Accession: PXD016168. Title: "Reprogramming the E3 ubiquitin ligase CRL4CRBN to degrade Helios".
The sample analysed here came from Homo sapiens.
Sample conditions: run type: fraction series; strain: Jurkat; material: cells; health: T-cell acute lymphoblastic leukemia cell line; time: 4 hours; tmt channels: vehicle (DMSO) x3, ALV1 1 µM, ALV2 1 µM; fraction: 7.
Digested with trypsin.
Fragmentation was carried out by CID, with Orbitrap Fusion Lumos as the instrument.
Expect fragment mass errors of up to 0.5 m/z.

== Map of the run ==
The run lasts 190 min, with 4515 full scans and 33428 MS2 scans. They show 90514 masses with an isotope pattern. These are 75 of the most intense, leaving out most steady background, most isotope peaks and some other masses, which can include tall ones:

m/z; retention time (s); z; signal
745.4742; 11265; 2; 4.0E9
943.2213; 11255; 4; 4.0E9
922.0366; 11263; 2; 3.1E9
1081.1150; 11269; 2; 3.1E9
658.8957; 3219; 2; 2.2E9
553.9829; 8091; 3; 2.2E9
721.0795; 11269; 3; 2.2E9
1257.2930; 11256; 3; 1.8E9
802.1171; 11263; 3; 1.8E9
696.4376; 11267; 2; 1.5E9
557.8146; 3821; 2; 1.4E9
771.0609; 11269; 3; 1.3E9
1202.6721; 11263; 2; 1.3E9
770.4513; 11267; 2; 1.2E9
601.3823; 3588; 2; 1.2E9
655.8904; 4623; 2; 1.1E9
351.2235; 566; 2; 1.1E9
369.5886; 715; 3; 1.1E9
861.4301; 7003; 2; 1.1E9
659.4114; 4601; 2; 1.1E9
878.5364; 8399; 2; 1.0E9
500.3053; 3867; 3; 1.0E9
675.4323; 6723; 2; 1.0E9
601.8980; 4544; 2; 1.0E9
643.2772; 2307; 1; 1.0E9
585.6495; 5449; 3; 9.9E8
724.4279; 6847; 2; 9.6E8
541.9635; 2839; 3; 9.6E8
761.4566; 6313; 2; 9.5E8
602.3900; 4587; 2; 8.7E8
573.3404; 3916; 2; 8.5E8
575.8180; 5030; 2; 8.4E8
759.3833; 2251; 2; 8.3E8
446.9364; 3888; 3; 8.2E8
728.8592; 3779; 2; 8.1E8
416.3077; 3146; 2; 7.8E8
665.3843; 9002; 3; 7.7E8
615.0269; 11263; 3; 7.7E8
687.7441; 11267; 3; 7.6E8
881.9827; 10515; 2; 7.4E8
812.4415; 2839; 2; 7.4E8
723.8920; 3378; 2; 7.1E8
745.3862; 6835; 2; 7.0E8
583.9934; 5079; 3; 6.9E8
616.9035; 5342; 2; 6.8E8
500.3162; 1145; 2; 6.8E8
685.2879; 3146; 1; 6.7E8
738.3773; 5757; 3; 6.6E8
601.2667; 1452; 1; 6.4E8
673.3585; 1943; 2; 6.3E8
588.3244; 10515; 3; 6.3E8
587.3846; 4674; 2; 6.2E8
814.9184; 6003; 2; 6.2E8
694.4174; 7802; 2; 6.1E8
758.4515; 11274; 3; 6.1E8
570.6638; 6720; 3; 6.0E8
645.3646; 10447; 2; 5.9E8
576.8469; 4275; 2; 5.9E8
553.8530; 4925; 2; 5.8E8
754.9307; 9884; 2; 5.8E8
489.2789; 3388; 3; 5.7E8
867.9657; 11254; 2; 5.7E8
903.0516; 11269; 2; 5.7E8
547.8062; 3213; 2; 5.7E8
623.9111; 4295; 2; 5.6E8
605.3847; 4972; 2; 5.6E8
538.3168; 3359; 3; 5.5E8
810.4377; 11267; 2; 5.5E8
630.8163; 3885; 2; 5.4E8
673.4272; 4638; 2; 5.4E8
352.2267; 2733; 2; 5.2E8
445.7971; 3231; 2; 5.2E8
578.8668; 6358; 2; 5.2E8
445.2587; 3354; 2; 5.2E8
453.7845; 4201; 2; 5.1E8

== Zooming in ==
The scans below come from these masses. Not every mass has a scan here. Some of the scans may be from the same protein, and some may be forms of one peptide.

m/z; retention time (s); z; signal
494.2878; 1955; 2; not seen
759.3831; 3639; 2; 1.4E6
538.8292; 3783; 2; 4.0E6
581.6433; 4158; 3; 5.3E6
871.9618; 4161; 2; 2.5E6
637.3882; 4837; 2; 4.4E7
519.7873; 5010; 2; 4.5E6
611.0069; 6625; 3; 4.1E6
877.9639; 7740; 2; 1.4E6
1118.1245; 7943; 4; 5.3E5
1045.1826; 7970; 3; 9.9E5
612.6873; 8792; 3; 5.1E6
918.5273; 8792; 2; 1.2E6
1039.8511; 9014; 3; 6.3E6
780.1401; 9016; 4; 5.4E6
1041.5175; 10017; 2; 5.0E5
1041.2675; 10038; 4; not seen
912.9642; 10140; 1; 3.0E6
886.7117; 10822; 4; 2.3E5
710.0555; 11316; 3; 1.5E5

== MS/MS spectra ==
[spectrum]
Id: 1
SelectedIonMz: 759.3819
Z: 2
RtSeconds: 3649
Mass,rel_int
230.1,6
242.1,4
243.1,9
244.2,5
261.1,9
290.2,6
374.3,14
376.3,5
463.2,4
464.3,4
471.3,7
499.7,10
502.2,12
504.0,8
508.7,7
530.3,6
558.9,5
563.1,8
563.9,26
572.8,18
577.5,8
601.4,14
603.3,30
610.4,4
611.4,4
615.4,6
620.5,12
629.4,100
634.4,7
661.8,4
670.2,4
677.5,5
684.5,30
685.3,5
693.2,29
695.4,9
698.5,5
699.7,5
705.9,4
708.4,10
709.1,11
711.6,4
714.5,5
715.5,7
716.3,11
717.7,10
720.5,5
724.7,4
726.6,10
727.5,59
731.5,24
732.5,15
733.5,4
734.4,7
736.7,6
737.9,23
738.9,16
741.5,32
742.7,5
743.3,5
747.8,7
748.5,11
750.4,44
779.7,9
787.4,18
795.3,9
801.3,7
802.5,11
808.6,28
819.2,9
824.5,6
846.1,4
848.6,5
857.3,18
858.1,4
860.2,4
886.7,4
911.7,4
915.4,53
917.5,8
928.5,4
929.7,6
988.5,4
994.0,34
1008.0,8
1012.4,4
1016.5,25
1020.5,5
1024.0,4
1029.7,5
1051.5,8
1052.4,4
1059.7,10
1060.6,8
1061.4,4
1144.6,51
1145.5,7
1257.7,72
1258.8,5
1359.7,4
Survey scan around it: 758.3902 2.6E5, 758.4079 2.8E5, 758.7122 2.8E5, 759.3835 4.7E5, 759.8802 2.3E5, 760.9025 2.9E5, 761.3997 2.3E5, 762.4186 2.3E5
Proposed peptides:
- (+229.16)-NWADAQTQIQN (confidence 99%)
From: Protein transport protein Sec23A (SEC23A, Q15436)
Annotation: 261.1 (y2) | 374.3 (y3) | 502.2 (y4) | 603.3 (y5) | 802.5 (y7) | 917.5 (y8) | 530.3 (b2) | 601.4 (b3) | 716.3 (b4) | 787.4 (b5) | 915.4 (b6) | 1016.5 (b7) | 1144.6 (b8) | 1257.7 (b9) | 243.1 (y2-H2O) | 698.5 (b4-H2O) | 750.4 (prec-H2O 2+) | 1145.5 (b8 M+1) | 1258.8 (b9 M+1)

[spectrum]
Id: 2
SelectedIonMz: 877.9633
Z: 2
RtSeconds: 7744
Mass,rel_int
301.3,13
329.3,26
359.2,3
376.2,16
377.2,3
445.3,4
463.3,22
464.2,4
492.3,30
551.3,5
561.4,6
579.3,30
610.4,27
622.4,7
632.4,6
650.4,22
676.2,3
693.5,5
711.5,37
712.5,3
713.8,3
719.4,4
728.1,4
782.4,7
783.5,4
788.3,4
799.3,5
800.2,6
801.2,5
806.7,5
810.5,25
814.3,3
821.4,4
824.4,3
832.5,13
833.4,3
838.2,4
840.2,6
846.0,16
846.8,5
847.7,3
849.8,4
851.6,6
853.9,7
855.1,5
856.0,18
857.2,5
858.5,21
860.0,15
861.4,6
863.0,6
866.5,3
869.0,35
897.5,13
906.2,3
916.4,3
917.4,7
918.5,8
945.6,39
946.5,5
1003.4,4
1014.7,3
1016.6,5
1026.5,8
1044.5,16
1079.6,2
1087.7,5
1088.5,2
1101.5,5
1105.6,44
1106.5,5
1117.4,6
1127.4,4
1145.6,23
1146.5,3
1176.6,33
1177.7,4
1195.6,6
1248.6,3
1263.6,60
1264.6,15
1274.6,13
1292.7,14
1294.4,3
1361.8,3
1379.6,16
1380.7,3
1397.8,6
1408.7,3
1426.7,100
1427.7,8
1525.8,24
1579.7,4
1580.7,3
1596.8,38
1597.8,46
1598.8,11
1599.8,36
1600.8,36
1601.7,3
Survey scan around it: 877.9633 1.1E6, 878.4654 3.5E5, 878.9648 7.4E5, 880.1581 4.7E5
Proposed peptides:
- (+229.16)-VYSAC(+57.02)SFTFSK(+229.16) (confidence 99%)
From: Calpain-7 (CAPN7, Q9Y6W3)
Annotation: 376.2 (y1) | 463.3 (y2) | 610.4 (y3) | 711.5 (y4) | 858.5 (y5) | 945.6 (y6) | 1105.6 (y7) | 1176.6 (y8) | 1263.6 (y9) | 1426.7 (y10) | 713.8 (y10 2+) | 329.3 (b1) | 492.3 (b2) | 579.3 (b3) | 650.4 (b4) | 810.5 (b5) | 897.5 (b6) | 1044.5 (b7) | 1145.6 (b8) | 1292.7 (b9) | 1379.6 (b10) | 359.2 (y1-NH3) | 445.3 (y2-H2O) | 693.5 (y4-H2O) | 1408.7 (y10-H2O) | 561.4 (b3-H2O) | 1026.5 (b7-H2O) | 1274.6 (b9-H2O) | 301.3 (a1) | 551.3 (a3) | 622.4 (a4) | 782.4 (a5) | 869.0 (prec-H2O 2+) | 377.2 (y1 M+1) | 712.5 (y4 M+1) | 946.5 (y6 M+1) | 1106.5 (y7 M+1) | 1146.5 (b8 M+1) | 1177.7 (y8 M+1) | 1264.6 (y9 M+1) | 1380.7 (b10 M+1) | 1427.7 (y10 M+1)

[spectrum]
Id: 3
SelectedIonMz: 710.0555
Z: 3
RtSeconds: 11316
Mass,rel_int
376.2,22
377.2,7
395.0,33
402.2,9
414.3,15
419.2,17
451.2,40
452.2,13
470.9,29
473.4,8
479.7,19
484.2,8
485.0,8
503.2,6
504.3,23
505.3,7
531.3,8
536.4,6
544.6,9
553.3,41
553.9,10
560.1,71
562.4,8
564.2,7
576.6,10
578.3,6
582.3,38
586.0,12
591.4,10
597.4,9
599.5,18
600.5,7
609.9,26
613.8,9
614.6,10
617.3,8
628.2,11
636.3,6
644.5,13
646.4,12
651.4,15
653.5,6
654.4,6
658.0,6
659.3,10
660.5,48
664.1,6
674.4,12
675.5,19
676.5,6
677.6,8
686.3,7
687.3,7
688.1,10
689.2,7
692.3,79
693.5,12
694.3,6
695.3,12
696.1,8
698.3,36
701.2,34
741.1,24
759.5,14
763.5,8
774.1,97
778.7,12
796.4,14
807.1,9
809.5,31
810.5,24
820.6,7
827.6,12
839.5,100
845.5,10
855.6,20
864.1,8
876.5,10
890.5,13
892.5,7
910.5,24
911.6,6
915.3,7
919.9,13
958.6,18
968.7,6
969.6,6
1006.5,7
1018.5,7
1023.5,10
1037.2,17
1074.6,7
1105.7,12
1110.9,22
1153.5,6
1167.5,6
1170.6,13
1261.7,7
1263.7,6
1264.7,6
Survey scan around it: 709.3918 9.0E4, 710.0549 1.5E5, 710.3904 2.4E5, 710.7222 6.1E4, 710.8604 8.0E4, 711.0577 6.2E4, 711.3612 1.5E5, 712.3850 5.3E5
Proposed peptides:
- (+229.16)-STLINSLFLTNLYEDR (confidence 99%)
From: Septin-1 (SEPTIN1, Q8WYJ6)
Annotation: 419.2 (y3) | 582.3 (y4) | 695.3 (y5) | 809.5 (y6) | 910.5 (y7) | 1023.5 (y8) | 1170.6 (y9) | 586.0 (y9 2+) | 531.3 (b3) | 644.5 (b4) | 845.5 (b6) | 958.6 (b7) | 1105.7 (b8) | 553.3 (b8 2+) | 609.9 (b9 2+) | 660.5 (b10 2+) | 774.1 (b12 2+) | 855.6 (b13 2+) | 402.2 (y3-NH3) | 564.2 (y4-H2O) | 892.5 (y7-H2O) | 827.6 (b6-H2O) | 544.6 (b8-H2O 2+) | 911.6 (y7 M+1)

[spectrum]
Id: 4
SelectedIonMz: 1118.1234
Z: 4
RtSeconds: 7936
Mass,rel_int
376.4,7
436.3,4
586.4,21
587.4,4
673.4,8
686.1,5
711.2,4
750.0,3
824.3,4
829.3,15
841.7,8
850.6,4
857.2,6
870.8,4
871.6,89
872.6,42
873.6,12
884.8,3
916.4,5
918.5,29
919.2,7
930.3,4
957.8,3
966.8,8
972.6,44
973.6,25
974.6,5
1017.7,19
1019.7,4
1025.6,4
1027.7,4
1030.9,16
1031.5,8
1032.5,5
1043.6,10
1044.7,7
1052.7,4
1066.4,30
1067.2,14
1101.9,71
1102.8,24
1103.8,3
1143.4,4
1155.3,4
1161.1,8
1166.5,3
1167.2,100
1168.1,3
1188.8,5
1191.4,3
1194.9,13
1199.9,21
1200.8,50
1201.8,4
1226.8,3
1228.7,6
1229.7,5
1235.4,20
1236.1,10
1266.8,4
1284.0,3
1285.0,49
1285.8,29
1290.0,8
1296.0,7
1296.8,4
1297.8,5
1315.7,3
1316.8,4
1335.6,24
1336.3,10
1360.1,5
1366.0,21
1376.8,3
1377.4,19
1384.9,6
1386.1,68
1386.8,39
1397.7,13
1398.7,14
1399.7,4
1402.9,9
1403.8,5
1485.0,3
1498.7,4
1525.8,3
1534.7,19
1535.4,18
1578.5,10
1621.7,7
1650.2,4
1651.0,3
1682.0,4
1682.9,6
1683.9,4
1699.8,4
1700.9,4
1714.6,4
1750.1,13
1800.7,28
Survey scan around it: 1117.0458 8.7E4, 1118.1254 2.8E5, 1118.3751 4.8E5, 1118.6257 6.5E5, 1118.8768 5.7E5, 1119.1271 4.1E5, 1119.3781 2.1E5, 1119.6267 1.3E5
Proposed peptides:
- (+229.16)-TK(+229.16)PLASVTNANTSSTQAAPVAVTTPTVSSGQATPTSPIK(+229.16) (confidence 99%)
From: Protein phosphatase 1 regulatory subunit 12A (PPP1R12A, O14974)
Annotation: 376.4 (y1) | 586.4 (y3) | 673.4 (y4) | 871.6 (y6) | 436.3 (y6 2+) | 972.6 (y7) | 1043.6 (y8) | 1228.7 (y10) | 1315.7 (y11) | 1402.9 (y12) | 1699.8 (y15) | 850.6 (y15 2+) | 686.1 (b9 2+) | 829.3 (b12 2+) | 1030.9 (b16 2+) | 1066.4 (b17 2+) | 1101.9 (b18 2+) | 1199.9 (b20 2+) | 1235.4 (b21 2+) | 1285.0 (b22 2+) | 1335.6 (b23 2+) | 1386.1 (b24 2+) | 1534.7 (b27 2+) | 1650.2 (b30 2+) | 1025.6 (y8-H2O) | 1297.8 (y11-H2O) | 1384.9 (y12-H2O) | 1682.0 (y15-H2O) | 1682.9 (y15-NH3) | 587.4 (y3 M+1) | 872.6 (y6 M+1) | 973.6 (y7 M+1) | 1044.7 (y8 M+1) | 1229.7 (y10 M+1) | 1403.8 (y12 M+1) | 1683.9 (y15-NH3 M+1) | 1700.9 (y15 M+1)

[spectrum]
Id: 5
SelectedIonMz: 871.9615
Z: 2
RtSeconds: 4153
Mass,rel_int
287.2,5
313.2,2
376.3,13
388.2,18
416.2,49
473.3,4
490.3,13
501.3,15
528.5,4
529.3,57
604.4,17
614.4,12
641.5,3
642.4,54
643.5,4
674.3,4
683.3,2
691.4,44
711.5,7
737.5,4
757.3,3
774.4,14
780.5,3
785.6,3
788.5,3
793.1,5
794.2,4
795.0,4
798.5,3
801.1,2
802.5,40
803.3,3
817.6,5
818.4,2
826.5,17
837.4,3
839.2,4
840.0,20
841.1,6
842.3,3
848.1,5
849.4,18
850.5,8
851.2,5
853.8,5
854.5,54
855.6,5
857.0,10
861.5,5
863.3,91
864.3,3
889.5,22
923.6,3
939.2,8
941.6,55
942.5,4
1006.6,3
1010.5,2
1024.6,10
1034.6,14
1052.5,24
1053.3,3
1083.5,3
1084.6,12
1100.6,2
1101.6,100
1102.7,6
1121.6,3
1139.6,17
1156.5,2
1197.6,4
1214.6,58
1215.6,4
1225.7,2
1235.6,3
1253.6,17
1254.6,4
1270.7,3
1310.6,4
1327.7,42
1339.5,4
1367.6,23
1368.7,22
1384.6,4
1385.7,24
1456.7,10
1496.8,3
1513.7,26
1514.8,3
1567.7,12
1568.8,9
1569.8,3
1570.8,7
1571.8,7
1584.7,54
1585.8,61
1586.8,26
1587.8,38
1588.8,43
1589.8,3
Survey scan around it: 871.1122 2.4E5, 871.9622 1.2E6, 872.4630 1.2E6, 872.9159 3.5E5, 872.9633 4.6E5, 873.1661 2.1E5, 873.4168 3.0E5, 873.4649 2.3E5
Proposed peptides:
- (+229.16)-GELLC(+57.02)SYSNNK(+229.16) (confidence 99%)
From: Calpain-7 (CAPN7, Q9Y6W3)
Annotation: 376.3 (y1) | 490.3 (y2) | 604.4 (y3) | 691.4 (y4) | 854.5 (y5) | 941.6 (y6) | 1101.6 (y7) | 1214.6 (y8) | 1327.7 (y9) | 1456.7 (y10) | 287.2 (b1) | 416.2 (b2) | 529.3 (b3) | 642.4 (b4) | 802.5 (b5) | 889.5 (b6) | 1052.5 (b7) | 1139.6 (b8) | 1253.6 (b9) | 1367.6 (b10) | 473.3 (y2-NH3) | 674.3 (y4-NH3) | 837.4 (y5-NH3) | 923.6 (y6-H2O) | 1083.5 (y7-H2O) | 1084.6 (y7-NH3) | 1197.6 (y8-NH3) | 1310.6 (y9-NH3) | 1034.6 (b7-H2O) | 1121.6 (b8-H2O) | 1235.6 (b9-H2O) | 388.2 (a2) | 501.3 (a3) | 614.4 (a4) | 774.4 (a5) | 861.5 (a6) | 1024.6 (a7) | 863.3 (prec-H2O 2+) | 643.5 (b4 M+1) | 803.3 (b5 M+1) | 855.6 (y5 M+1) | 942.5 (y6 M+1) | 1102.7 (y7 M+1) | 1215.6 (y8 M+1) | 1254.6 (b9 M+1) | 1368.7 (b10 M+1)

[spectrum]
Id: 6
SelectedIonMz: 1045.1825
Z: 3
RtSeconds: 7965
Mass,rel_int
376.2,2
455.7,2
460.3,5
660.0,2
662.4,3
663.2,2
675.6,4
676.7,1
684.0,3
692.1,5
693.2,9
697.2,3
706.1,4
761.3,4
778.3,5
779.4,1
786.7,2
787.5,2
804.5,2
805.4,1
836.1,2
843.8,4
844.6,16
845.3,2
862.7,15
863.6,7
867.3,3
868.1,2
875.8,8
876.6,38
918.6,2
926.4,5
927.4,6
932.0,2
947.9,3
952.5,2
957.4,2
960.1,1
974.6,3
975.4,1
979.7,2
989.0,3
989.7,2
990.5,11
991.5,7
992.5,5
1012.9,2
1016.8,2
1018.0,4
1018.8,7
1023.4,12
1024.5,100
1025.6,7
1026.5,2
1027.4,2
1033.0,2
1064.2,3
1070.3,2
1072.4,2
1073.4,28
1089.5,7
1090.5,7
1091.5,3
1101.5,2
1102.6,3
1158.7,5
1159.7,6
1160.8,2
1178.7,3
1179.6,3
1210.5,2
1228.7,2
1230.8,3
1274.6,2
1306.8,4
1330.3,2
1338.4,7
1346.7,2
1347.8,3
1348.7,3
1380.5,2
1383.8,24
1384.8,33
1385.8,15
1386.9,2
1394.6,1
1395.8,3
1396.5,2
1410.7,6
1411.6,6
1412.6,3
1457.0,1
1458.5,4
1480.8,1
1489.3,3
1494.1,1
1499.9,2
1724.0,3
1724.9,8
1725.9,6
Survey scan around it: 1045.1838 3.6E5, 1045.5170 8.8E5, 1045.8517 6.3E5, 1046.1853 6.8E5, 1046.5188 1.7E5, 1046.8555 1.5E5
Proposed peptides:
- (+229.16)-DDGNM(+15.99)PDVPSHPQDPQGPSLEWLK(+229.16) (confidence 99%)
From: NADH dehydrogenase [ubiquinone] 1 alpha subcomplex subunit 3 (NDUFA3, O95167)
Annotation: 675.6 (y3) | 1158.7 (y8) | 1383.8 (y10) | 1724.0 (y13) | 862.7 (y13 2+) | 974.6 (y15 2+) | 1023.4 (y16 2+) | 1178.7 (y19 2+) | 460.3 (b2) | 778.3 (b5) | 990.5 (b7) | 1089.5 (b8) | 1410.7 (b11) | 787.5 (y4-NH3) | 761.3 (b5-NH3) | 676.7 (y3 M+1) | 779.4 (b5 M+1) | 991.5 (b7 M+1) | 1411.6 (b11 M+1)

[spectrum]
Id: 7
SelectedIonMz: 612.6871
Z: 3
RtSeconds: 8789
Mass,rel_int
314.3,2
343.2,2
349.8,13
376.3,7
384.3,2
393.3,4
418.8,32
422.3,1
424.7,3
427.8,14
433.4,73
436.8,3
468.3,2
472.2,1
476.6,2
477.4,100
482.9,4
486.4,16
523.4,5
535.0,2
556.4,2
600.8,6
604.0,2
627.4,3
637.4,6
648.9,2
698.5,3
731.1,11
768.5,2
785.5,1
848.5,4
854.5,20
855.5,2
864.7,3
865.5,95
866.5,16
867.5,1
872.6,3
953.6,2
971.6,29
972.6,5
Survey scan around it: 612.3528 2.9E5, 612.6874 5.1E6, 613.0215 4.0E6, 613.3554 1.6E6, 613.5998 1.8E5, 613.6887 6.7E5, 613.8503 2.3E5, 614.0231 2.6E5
Proposed peptides:
- (+229.16)-GIGVAASSVPMNFK(+229.16) (confidence 99%)
From: Tuftelin-interacting protein 11 (TFIP11, Q9UBB9)
Annotation: 376.3 (y1) | 523.4 (y2) | 637.4 (y3) | 768.5 (y4) | 865.5 (y5) | 433.4 (y5 2+) | 482.9 (y6 2+) | 556.4 (b4) | 627.4 (b5) | 698.5 (b6) | 349.8 (b6 2+) | 785.5 (b7) | 393.3 (b7 2+) | 872.6 (b8) | 436.8 (b8 2+) | 971.6 (b9) | 486.4 (b9 2+) | 731.1 (b13 2+) | 848.5 (y5-NH3) | 854.5 (b8-H2O) | 427.8 (b8-H2O 2+) | 953.6 (b9-H2O) | 477.4 (b9-H2O 2+) | 855.5 (b8-H2O M+1) | 866.5 (y5 M+1) | 972.6 (b9 M+1)

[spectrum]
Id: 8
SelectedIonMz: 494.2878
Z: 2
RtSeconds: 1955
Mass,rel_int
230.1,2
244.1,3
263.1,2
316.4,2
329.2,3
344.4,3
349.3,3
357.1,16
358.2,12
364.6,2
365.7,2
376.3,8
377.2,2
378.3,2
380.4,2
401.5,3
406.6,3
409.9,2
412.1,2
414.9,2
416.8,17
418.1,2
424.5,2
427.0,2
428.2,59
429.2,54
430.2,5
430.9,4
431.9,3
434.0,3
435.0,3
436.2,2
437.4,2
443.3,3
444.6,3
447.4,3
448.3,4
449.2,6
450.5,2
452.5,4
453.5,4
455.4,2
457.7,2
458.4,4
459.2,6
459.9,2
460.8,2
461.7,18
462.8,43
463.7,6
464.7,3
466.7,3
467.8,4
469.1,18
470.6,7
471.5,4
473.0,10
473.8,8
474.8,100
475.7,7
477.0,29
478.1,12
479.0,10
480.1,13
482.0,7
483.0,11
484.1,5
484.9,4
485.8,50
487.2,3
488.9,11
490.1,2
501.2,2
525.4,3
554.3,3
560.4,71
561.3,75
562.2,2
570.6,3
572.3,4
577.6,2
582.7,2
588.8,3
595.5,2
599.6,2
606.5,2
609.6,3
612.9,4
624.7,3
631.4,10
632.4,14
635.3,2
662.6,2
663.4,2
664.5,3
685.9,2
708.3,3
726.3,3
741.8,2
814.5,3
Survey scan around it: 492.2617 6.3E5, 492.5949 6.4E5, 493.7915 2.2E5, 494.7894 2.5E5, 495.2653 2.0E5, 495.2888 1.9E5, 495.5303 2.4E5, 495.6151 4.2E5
Proposed peptides:
- (+42.01)-SGGLAPSK(+229.16) (confidence 99%)
From: Zinc finger CCHC-type and RNA-binding motif-containing protein 1 (ZCRB1, Q8TBF4)
Annotation: 376.3 (y1) | 560.4 (y3) | 631.4 (y4) | 244.1 (b3) | 357.1 (b4) | 428.2 (b5) | 377.2 (y1 M+1)

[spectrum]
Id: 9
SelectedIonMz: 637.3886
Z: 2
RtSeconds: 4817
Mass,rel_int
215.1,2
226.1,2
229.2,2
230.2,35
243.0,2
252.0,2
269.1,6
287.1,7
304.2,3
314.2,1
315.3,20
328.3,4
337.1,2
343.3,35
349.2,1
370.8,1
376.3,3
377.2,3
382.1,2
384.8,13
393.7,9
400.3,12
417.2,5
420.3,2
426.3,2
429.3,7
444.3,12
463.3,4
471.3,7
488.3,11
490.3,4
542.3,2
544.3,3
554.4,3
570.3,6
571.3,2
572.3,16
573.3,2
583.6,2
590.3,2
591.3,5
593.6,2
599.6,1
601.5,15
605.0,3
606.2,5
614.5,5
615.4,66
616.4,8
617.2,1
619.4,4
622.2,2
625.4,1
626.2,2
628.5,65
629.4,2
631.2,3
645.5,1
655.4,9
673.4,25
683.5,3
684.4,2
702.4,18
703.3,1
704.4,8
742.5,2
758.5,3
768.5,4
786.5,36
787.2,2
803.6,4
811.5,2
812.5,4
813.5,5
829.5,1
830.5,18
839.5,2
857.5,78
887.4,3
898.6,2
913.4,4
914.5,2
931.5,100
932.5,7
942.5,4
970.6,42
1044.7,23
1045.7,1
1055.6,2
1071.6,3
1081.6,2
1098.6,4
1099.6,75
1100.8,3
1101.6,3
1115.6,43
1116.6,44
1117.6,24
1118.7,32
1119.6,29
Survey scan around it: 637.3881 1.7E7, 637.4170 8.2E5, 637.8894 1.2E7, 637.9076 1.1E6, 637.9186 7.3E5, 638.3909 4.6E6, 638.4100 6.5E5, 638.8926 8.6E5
Proposed peptides:
- (+229.16)-LTQTLAIER (confidence 99%)
From: Septin-1 (SEPTIN1, Q8WYJ6)
Annotation: 304.2 (y2) | 417.2 (y3) | 488.3 (y4) | 601.5 (y5) | 702.4 (y6) | 830.5 (y7) | 931.5 (y8) | 343.3 (b1) | 444.3 (b2) | 572.3 (b3) | 673.4 (b4) | 786.5 (b5) | 857.5 (b6) | 970.6 (b7) | 1099.6 (b8) | 287.1 (y2-NH3) | 400.3 (y3-NH3) | 471.3 (y4-NH3) | 812.5 (y7-H2O) | 813.5 (y7-NH3) | 913.4 (y8-H2O) | 554.4 (b3-H2O) | 655.4 (b4-H2O) | 768.5 (b5-H2O) | 315.3 (a1) | 544.3 (a3) | 758.5 (a5) | 628.5 (prec-H2O 2+) | 573.3 (b3 M+1) | 703.3 (y6 M+1) | 932.5 (y8 M+1) | 1100.8 (b8 M+1)

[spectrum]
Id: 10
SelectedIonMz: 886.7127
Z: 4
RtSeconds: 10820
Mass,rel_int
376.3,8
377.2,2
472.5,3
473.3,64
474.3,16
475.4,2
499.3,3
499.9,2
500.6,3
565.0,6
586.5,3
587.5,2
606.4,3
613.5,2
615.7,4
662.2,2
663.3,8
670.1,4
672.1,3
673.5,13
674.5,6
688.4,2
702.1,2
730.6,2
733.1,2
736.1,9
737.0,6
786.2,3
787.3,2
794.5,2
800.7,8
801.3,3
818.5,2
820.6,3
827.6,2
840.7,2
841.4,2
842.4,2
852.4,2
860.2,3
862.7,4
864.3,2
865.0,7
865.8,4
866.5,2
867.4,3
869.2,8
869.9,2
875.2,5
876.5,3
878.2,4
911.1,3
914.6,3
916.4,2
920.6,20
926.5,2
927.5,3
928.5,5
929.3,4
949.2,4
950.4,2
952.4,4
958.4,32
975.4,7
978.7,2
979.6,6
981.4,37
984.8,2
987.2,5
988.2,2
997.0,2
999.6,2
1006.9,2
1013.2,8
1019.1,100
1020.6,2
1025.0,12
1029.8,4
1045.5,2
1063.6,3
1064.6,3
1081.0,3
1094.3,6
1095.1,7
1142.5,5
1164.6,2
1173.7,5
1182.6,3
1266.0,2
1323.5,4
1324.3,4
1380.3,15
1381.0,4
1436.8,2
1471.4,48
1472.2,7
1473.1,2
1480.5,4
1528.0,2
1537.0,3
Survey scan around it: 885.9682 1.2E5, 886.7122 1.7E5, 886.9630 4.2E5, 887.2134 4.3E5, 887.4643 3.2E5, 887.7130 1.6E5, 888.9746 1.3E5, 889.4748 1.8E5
Proposed peptides:
- (+229.16)-EHENFLETIQEQQTTESAGQDLISIPK(+229.16) (confidence 99%)
From: DNA excision repair protein ERCC-5 (ERCC5, P28715)
Annotation: 376.3 (y1) | 473.3 (y2) | 586.5 (y3) | 673.5 (y4) | 736.1 (b10 2+) | 928.5 (b13 2+) | 981.4 (b6-H2O) | 377.2 (y1 M+1) | 474.3 (y2 M+1) | 674.5 (y4 M+1)

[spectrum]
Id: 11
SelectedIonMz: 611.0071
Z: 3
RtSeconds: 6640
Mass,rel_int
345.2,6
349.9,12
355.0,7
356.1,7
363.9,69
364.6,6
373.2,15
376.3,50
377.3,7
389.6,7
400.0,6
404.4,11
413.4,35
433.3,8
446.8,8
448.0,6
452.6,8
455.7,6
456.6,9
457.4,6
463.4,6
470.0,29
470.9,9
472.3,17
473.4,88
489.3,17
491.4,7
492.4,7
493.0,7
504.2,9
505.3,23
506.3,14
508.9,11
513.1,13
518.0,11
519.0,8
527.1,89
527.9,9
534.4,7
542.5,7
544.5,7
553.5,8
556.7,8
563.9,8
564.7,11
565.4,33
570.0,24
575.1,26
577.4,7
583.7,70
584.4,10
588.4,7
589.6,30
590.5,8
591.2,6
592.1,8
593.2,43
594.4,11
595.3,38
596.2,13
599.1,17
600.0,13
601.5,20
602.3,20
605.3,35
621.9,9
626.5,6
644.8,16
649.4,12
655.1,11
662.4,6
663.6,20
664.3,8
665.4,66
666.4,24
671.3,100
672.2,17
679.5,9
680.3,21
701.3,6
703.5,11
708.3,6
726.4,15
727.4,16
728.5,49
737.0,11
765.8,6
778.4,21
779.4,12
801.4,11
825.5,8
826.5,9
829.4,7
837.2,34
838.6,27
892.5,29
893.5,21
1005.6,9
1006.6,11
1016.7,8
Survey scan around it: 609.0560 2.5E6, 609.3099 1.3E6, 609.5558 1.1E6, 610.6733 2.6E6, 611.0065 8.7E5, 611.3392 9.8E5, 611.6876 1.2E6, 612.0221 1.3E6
Proposed peptides: no reliable match

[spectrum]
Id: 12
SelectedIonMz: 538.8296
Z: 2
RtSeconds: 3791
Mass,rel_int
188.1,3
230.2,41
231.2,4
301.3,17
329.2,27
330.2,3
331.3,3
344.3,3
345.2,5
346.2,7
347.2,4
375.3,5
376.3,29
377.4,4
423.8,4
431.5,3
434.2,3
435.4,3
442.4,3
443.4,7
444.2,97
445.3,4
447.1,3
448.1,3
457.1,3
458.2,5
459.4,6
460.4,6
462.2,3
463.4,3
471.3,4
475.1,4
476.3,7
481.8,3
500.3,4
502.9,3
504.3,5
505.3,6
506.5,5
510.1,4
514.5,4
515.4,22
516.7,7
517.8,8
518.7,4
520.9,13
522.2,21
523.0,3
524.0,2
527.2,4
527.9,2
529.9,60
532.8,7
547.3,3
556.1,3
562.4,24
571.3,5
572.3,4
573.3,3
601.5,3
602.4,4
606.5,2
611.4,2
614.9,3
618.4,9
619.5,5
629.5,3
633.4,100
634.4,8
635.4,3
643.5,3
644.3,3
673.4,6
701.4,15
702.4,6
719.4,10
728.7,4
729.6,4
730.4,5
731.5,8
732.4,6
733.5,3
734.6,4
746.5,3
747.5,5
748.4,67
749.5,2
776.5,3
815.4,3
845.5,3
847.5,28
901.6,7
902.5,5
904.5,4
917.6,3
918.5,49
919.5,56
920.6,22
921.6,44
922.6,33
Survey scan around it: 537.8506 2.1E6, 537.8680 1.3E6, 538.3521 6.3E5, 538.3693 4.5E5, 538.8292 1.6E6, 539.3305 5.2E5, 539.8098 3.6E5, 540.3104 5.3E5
Proposed peptides:
- (+229.16)-FQGALRR (confidence 50%)
- another sequence or form (confidence 50%)
From: Ras-like protein family member 10B (RASL10B, Q96S79) (or a close relative), if the peptide is right
Annotation: 331.3 (y2) | 444.2 (y3) | 515.4 (y4) | 505.3 (b2) | 562.4 (b3) | 633.4 (b4) | 746.5 (b5) | 529.9 (prec-H2O 2+) | 445.3 (y3 M+1) | 634.4 (b4 M+1)

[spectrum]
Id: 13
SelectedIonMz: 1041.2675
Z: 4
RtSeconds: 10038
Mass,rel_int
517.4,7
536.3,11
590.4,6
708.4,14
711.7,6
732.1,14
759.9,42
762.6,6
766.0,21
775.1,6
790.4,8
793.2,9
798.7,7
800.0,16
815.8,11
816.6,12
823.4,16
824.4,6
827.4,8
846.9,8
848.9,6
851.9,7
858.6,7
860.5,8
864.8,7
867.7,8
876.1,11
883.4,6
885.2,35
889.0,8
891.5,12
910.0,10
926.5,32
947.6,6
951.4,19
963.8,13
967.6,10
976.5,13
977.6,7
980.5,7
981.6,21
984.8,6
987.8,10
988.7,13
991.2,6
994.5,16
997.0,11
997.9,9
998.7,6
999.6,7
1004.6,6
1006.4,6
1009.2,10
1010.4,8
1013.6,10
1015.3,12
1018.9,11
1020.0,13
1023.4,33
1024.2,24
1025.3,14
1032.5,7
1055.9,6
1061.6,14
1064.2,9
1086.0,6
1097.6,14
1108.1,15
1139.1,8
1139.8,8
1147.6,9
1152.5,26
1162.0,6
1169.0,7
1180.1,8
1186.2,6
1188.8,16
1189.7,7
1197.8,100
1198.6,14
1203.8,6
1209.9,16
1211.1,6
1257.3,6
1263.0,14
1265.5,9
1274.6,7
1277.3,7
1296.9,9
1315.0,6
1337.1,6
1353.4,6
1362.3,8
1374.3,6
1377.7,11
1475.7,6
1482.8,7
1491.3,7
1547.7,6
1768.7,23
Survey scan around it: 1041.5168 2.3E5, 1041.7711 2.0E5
Proposed peptides:
- (+229.16)-LLSFAENGHFHNLAAVQDTVPTMQENSSADTAC(+57.02)K(+229.16) (confidence 98%)
From: GDNF-inducible zinc finger protein 1 (GZF1, Q9H116)
Annotation: 536.3 (y2) | 708.4 (y4) | 823.4 (y5) | 981.6 (y7) | 1768.7 (y14) | 885.2 (y14 2+) | 1004.6 (b7) | 1061.6 (b8) | 926.5 (b15 2+) | 766.0 (b19 3+) | 1197.8 (b20 2+) | 1296.9 (b22 2+) | 1362.3 (b23 2+) | 951.4 (b24 3+) | 994.5 (b25 3+) | 1547.7 (b26 2+) | 1209.9 (b32 3+) | 1263.0 (b33 3+) | 590.4 (y3-NH3) | 1139.1 (b19-H2O 2+) | 1188.8 (b20-H2O 2+) | 1097.6 (b18 2+ or y18-H2O 2+) | 824.4 (y5 M+1)

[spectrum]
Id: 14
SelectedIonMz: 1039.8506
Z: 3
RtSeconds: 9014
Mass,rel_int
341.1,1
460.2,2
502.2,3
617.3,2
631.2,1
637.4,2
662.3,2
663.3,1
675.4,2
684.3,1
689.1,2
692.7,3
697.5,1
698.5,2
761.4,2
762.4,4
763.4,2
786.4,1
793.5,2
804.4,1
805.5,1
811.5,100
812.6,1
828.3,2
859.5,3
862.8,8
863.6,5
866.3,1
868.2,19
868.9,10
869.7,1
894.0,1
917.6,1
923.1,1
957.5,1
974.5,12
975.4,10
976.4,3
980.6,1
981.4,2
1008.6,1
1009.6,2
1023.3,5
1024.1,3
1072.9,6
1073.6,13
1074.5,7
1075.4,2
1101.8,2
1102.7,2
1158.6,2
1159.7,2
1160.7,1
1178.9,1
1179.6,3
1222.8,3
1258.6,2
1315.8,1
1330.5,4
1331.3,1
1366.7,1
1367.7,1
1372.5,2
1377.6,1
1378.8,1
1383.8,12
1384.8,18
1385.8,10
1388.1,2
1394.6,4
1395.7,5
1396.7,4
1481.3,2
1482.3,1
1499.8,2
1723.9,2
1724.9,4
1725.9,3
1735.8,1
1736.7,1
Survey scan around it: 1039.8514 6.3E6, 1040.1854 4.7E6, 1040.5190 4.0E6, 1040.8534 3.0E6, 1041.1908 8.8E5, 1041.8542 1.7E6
Compared with scan 6, the neutral mass is about 16.00 Da lighter. Shared peaks include scan 6's b2, y3, y8, y10, y13, y13 2+ and y16 2+. Moved by the same mass: that scan's b5 to 762.4, b7 to 974.5, b8 to 1073.6, b11 to 1394.6.
Proposed peptides:
- (+229.16)-DDGNMPDVPSHPQDPQGPSLEWLK(+229.16) (confidence 99%)
From: NADH dehydrogenase [ubiquinone] 1 alpha subcomplex subunit 3 (NDUFA3, O95167)
Annotation: 675.4 (y3) | 1101.8 (y7) | 1158.6 (y8) | 1383.8 (y10) | 1723.9 (y13) | 862.8 (y13 2+) | 1023.3 (y16 2+) | 1072.9 (y17 2+) | 460.2 (b2) | 762.4 (b5) | 859.5 (b6) | 974.5 (b7) | 1073.6 (b8) | 1394.6 (b11) | 868.2 (b14 2+) | 763.4 (b5 M+1) | 975.4 (b7 M+1) | 1074.5 (b8 M+1)

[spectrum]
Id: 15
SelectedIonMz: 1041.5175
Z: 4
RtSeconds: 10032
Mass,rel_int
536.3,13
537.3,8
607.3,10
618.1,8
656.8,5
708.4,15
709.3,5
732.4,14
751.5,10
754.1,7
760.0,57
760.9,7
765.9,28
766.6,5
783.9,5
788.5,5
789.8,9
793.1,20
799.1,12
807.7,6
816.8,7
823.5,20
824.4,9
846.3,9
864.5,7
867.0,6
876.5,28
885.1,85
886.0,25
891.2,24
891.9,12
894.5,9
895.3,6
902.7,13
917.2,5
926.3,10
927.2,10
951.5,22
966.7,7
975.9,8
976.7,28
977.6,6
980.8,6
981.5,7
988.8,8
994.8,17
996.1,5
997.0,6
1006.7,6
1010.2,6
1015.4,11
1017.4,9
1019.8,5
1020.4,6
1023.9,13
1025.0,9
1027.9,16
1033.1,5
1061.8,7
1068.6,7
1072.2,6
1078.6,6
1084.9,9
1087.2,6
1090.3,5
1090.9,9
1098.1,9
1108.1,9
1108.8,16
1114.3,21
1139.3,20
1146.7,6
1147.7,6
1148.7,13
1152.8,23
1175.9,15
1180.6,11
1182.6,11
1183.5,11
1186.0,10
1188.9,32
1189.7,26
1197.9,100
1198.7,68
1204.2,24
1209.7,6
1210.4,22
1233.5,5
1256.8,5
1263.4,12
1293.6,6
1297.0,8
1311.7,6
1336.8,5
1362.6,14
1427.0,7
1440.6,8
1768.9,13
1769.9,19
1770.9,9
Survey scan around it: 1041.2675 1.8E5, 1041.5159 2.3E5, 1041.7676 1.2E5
Proposed peptides:
- (+229.16)-LLSFAENGHFHNLAAVQDTVPTMQENSSADTAC(+57.02)K(+229.16) at M+1 (confidence 70%)
- (+229.16)-LLSFAENGHFHN(+0.98)LAAVQDTVPTMQENSSADTAC(+57.02)K(+229.16) (confidence 15%)
- (+229.16)-LLSFAEN(+0.98)GHFHNLAAVQDTVPTMQENSSADTAC(+57.02)K(+229.16) (confidence 10%)
- (+229.16)-LLSFAENGHFHNLAAVQ(+0.98)DTVPTMQENSSADTAC(+57.02)K(+229.16) (confidence 5%)
The extra dalton could be deamidation or an isotope peak.
From: GDNF-inducible zinc finger protein 1 (GZF1, Q9H116)
Annotation (top candidate): 536.3 (y2) | 607.3 (y3) | 708.4 (y4) | 823.5 (y5) | 894.5 (y6) | 981.5 (y7) | 1068.6 (y8) | 1182.6 (y9) | 1311.7 (y10) | 1768.9 (y14) | 885.1 (y14 2+) | 1061.8 (b8) | 891.2 (b14 2+) | 765.9 (b19 3+) | 1197.9 (b20 2+) | 1362.6 (b23 2+) | 876.5 (y6-H2O) | 1293.6 (y10-H2O) | 1180.6 (b9-H2O) | 1139.3 (b19-H2O 2+) | 760.0 (b19-H2O 3+) | 1188.9 (b20-H2O 2+) | 799.1 (b12 2+ or b20 3+) | 709.3 (y4 M+1) | 824.4 (y5 M+1) | 895.3 (y6 M+1)

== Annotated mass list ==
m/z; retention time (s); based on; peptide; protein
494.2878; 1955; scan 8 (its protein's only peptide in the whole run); (+42.01)-SGGLAPSK(+229.16); ZCRB1 (rests on one peptide)
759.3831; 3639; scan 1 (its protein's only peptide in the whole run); (+229.16)-NWADAQTQIQN; SEC23A (rests on one peptide)
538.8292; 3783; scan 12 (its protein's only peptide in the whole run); (+229.16)-FQGALRR (uncertain); RASL10B (or a close relative), if the peptide is right (rests on one peptide)
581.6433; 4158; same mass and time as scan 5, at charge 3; (+229.16)-GELLC(+57.02)SYSNNK(+229.16); CAPN7
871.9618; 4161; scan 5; (+229.16)-GELLC(+57.02)SYSNNK(+229.16); CAPN7
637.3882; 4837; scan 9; (+229.16)-LTQTLAIER; SEPTIN1
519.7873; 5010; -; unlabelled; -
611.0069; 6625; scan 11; unlabelled; -
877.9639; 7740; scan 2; (+229.16)-VYSAC(+57.02)SFTFSK(+229.16); CAPN7
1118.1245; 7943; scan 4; (+229.16)-TK(+229.16)PLASVTNANTSSTQAAPVAVTTPTVSSGQATPTSPIK(+229.16); PPP1R12A
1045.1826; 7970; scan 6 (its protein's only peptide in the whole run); (+229.16)-DDGNM(+15.99)PDVPSHPQDPQGPSLEWLK(+229.16); NDUFA3 (rests on one peptide)
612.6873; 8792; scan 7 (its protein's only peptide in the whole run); (+229.16)-GIGVAASSVPMNFK(+229.16); TFIP11 (rests on one peptide)
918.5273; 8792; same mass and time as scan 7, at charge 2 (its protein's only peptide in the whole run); (+229.16)-GIGVAASSVPMNFK(+229.16); TFIP11 (rests on one peptide)
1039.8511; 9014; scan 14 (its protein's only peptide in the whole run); (+229.16)-DDGNMPDVPSHPQDPQGPSLEWLK(+229.16); NDUFA3 (rests on one peptide)
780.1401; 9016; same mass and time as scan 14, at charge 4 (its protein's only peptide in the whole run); (+229.16)-DDGNMPDVPSHPQDPQGPSLEWLK(+229.16); NDUFA3 (rests on one peptide)
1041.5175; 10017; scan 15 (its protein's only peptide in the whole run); (+229.16)-LLSFAENGHFHNLAAVQDTVPTMQENSSADTAC(+57.02)K(+229.16) at M+1 (uncertain); GZF1 (rests on one peptide)
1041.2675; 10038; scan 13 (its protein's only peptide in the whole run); (+229.16)-LLSFAENGHFHNLAAVQDTVPTMQENSSADTAC(+57.02)K(+229.16); GZF1 (rests on one peptide)
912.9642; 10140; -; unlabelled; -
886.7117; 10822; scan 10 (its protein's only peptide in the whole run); (+229.16)-EHENFLETIQEQQTTESAGQDLISIPK(+229.16); ERCC5 (rests on one peptide)
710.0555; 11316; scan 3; (+229.16)-STLINSLFLTNLYEDR; SEPTIN1

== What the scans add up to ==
- Scans 2 and 5: 2 peptides of Calpain-7 (CAPN7, Q9Y6W3). These scans cover residues 357-367 and 671-681 of its 813 residues.
- Scans 3 and 9: 2 peptides of Septin-1 (SEPTIN1, Q8WYJ6). These scans cover residues 44-59 and 68-76 of its 372 residues.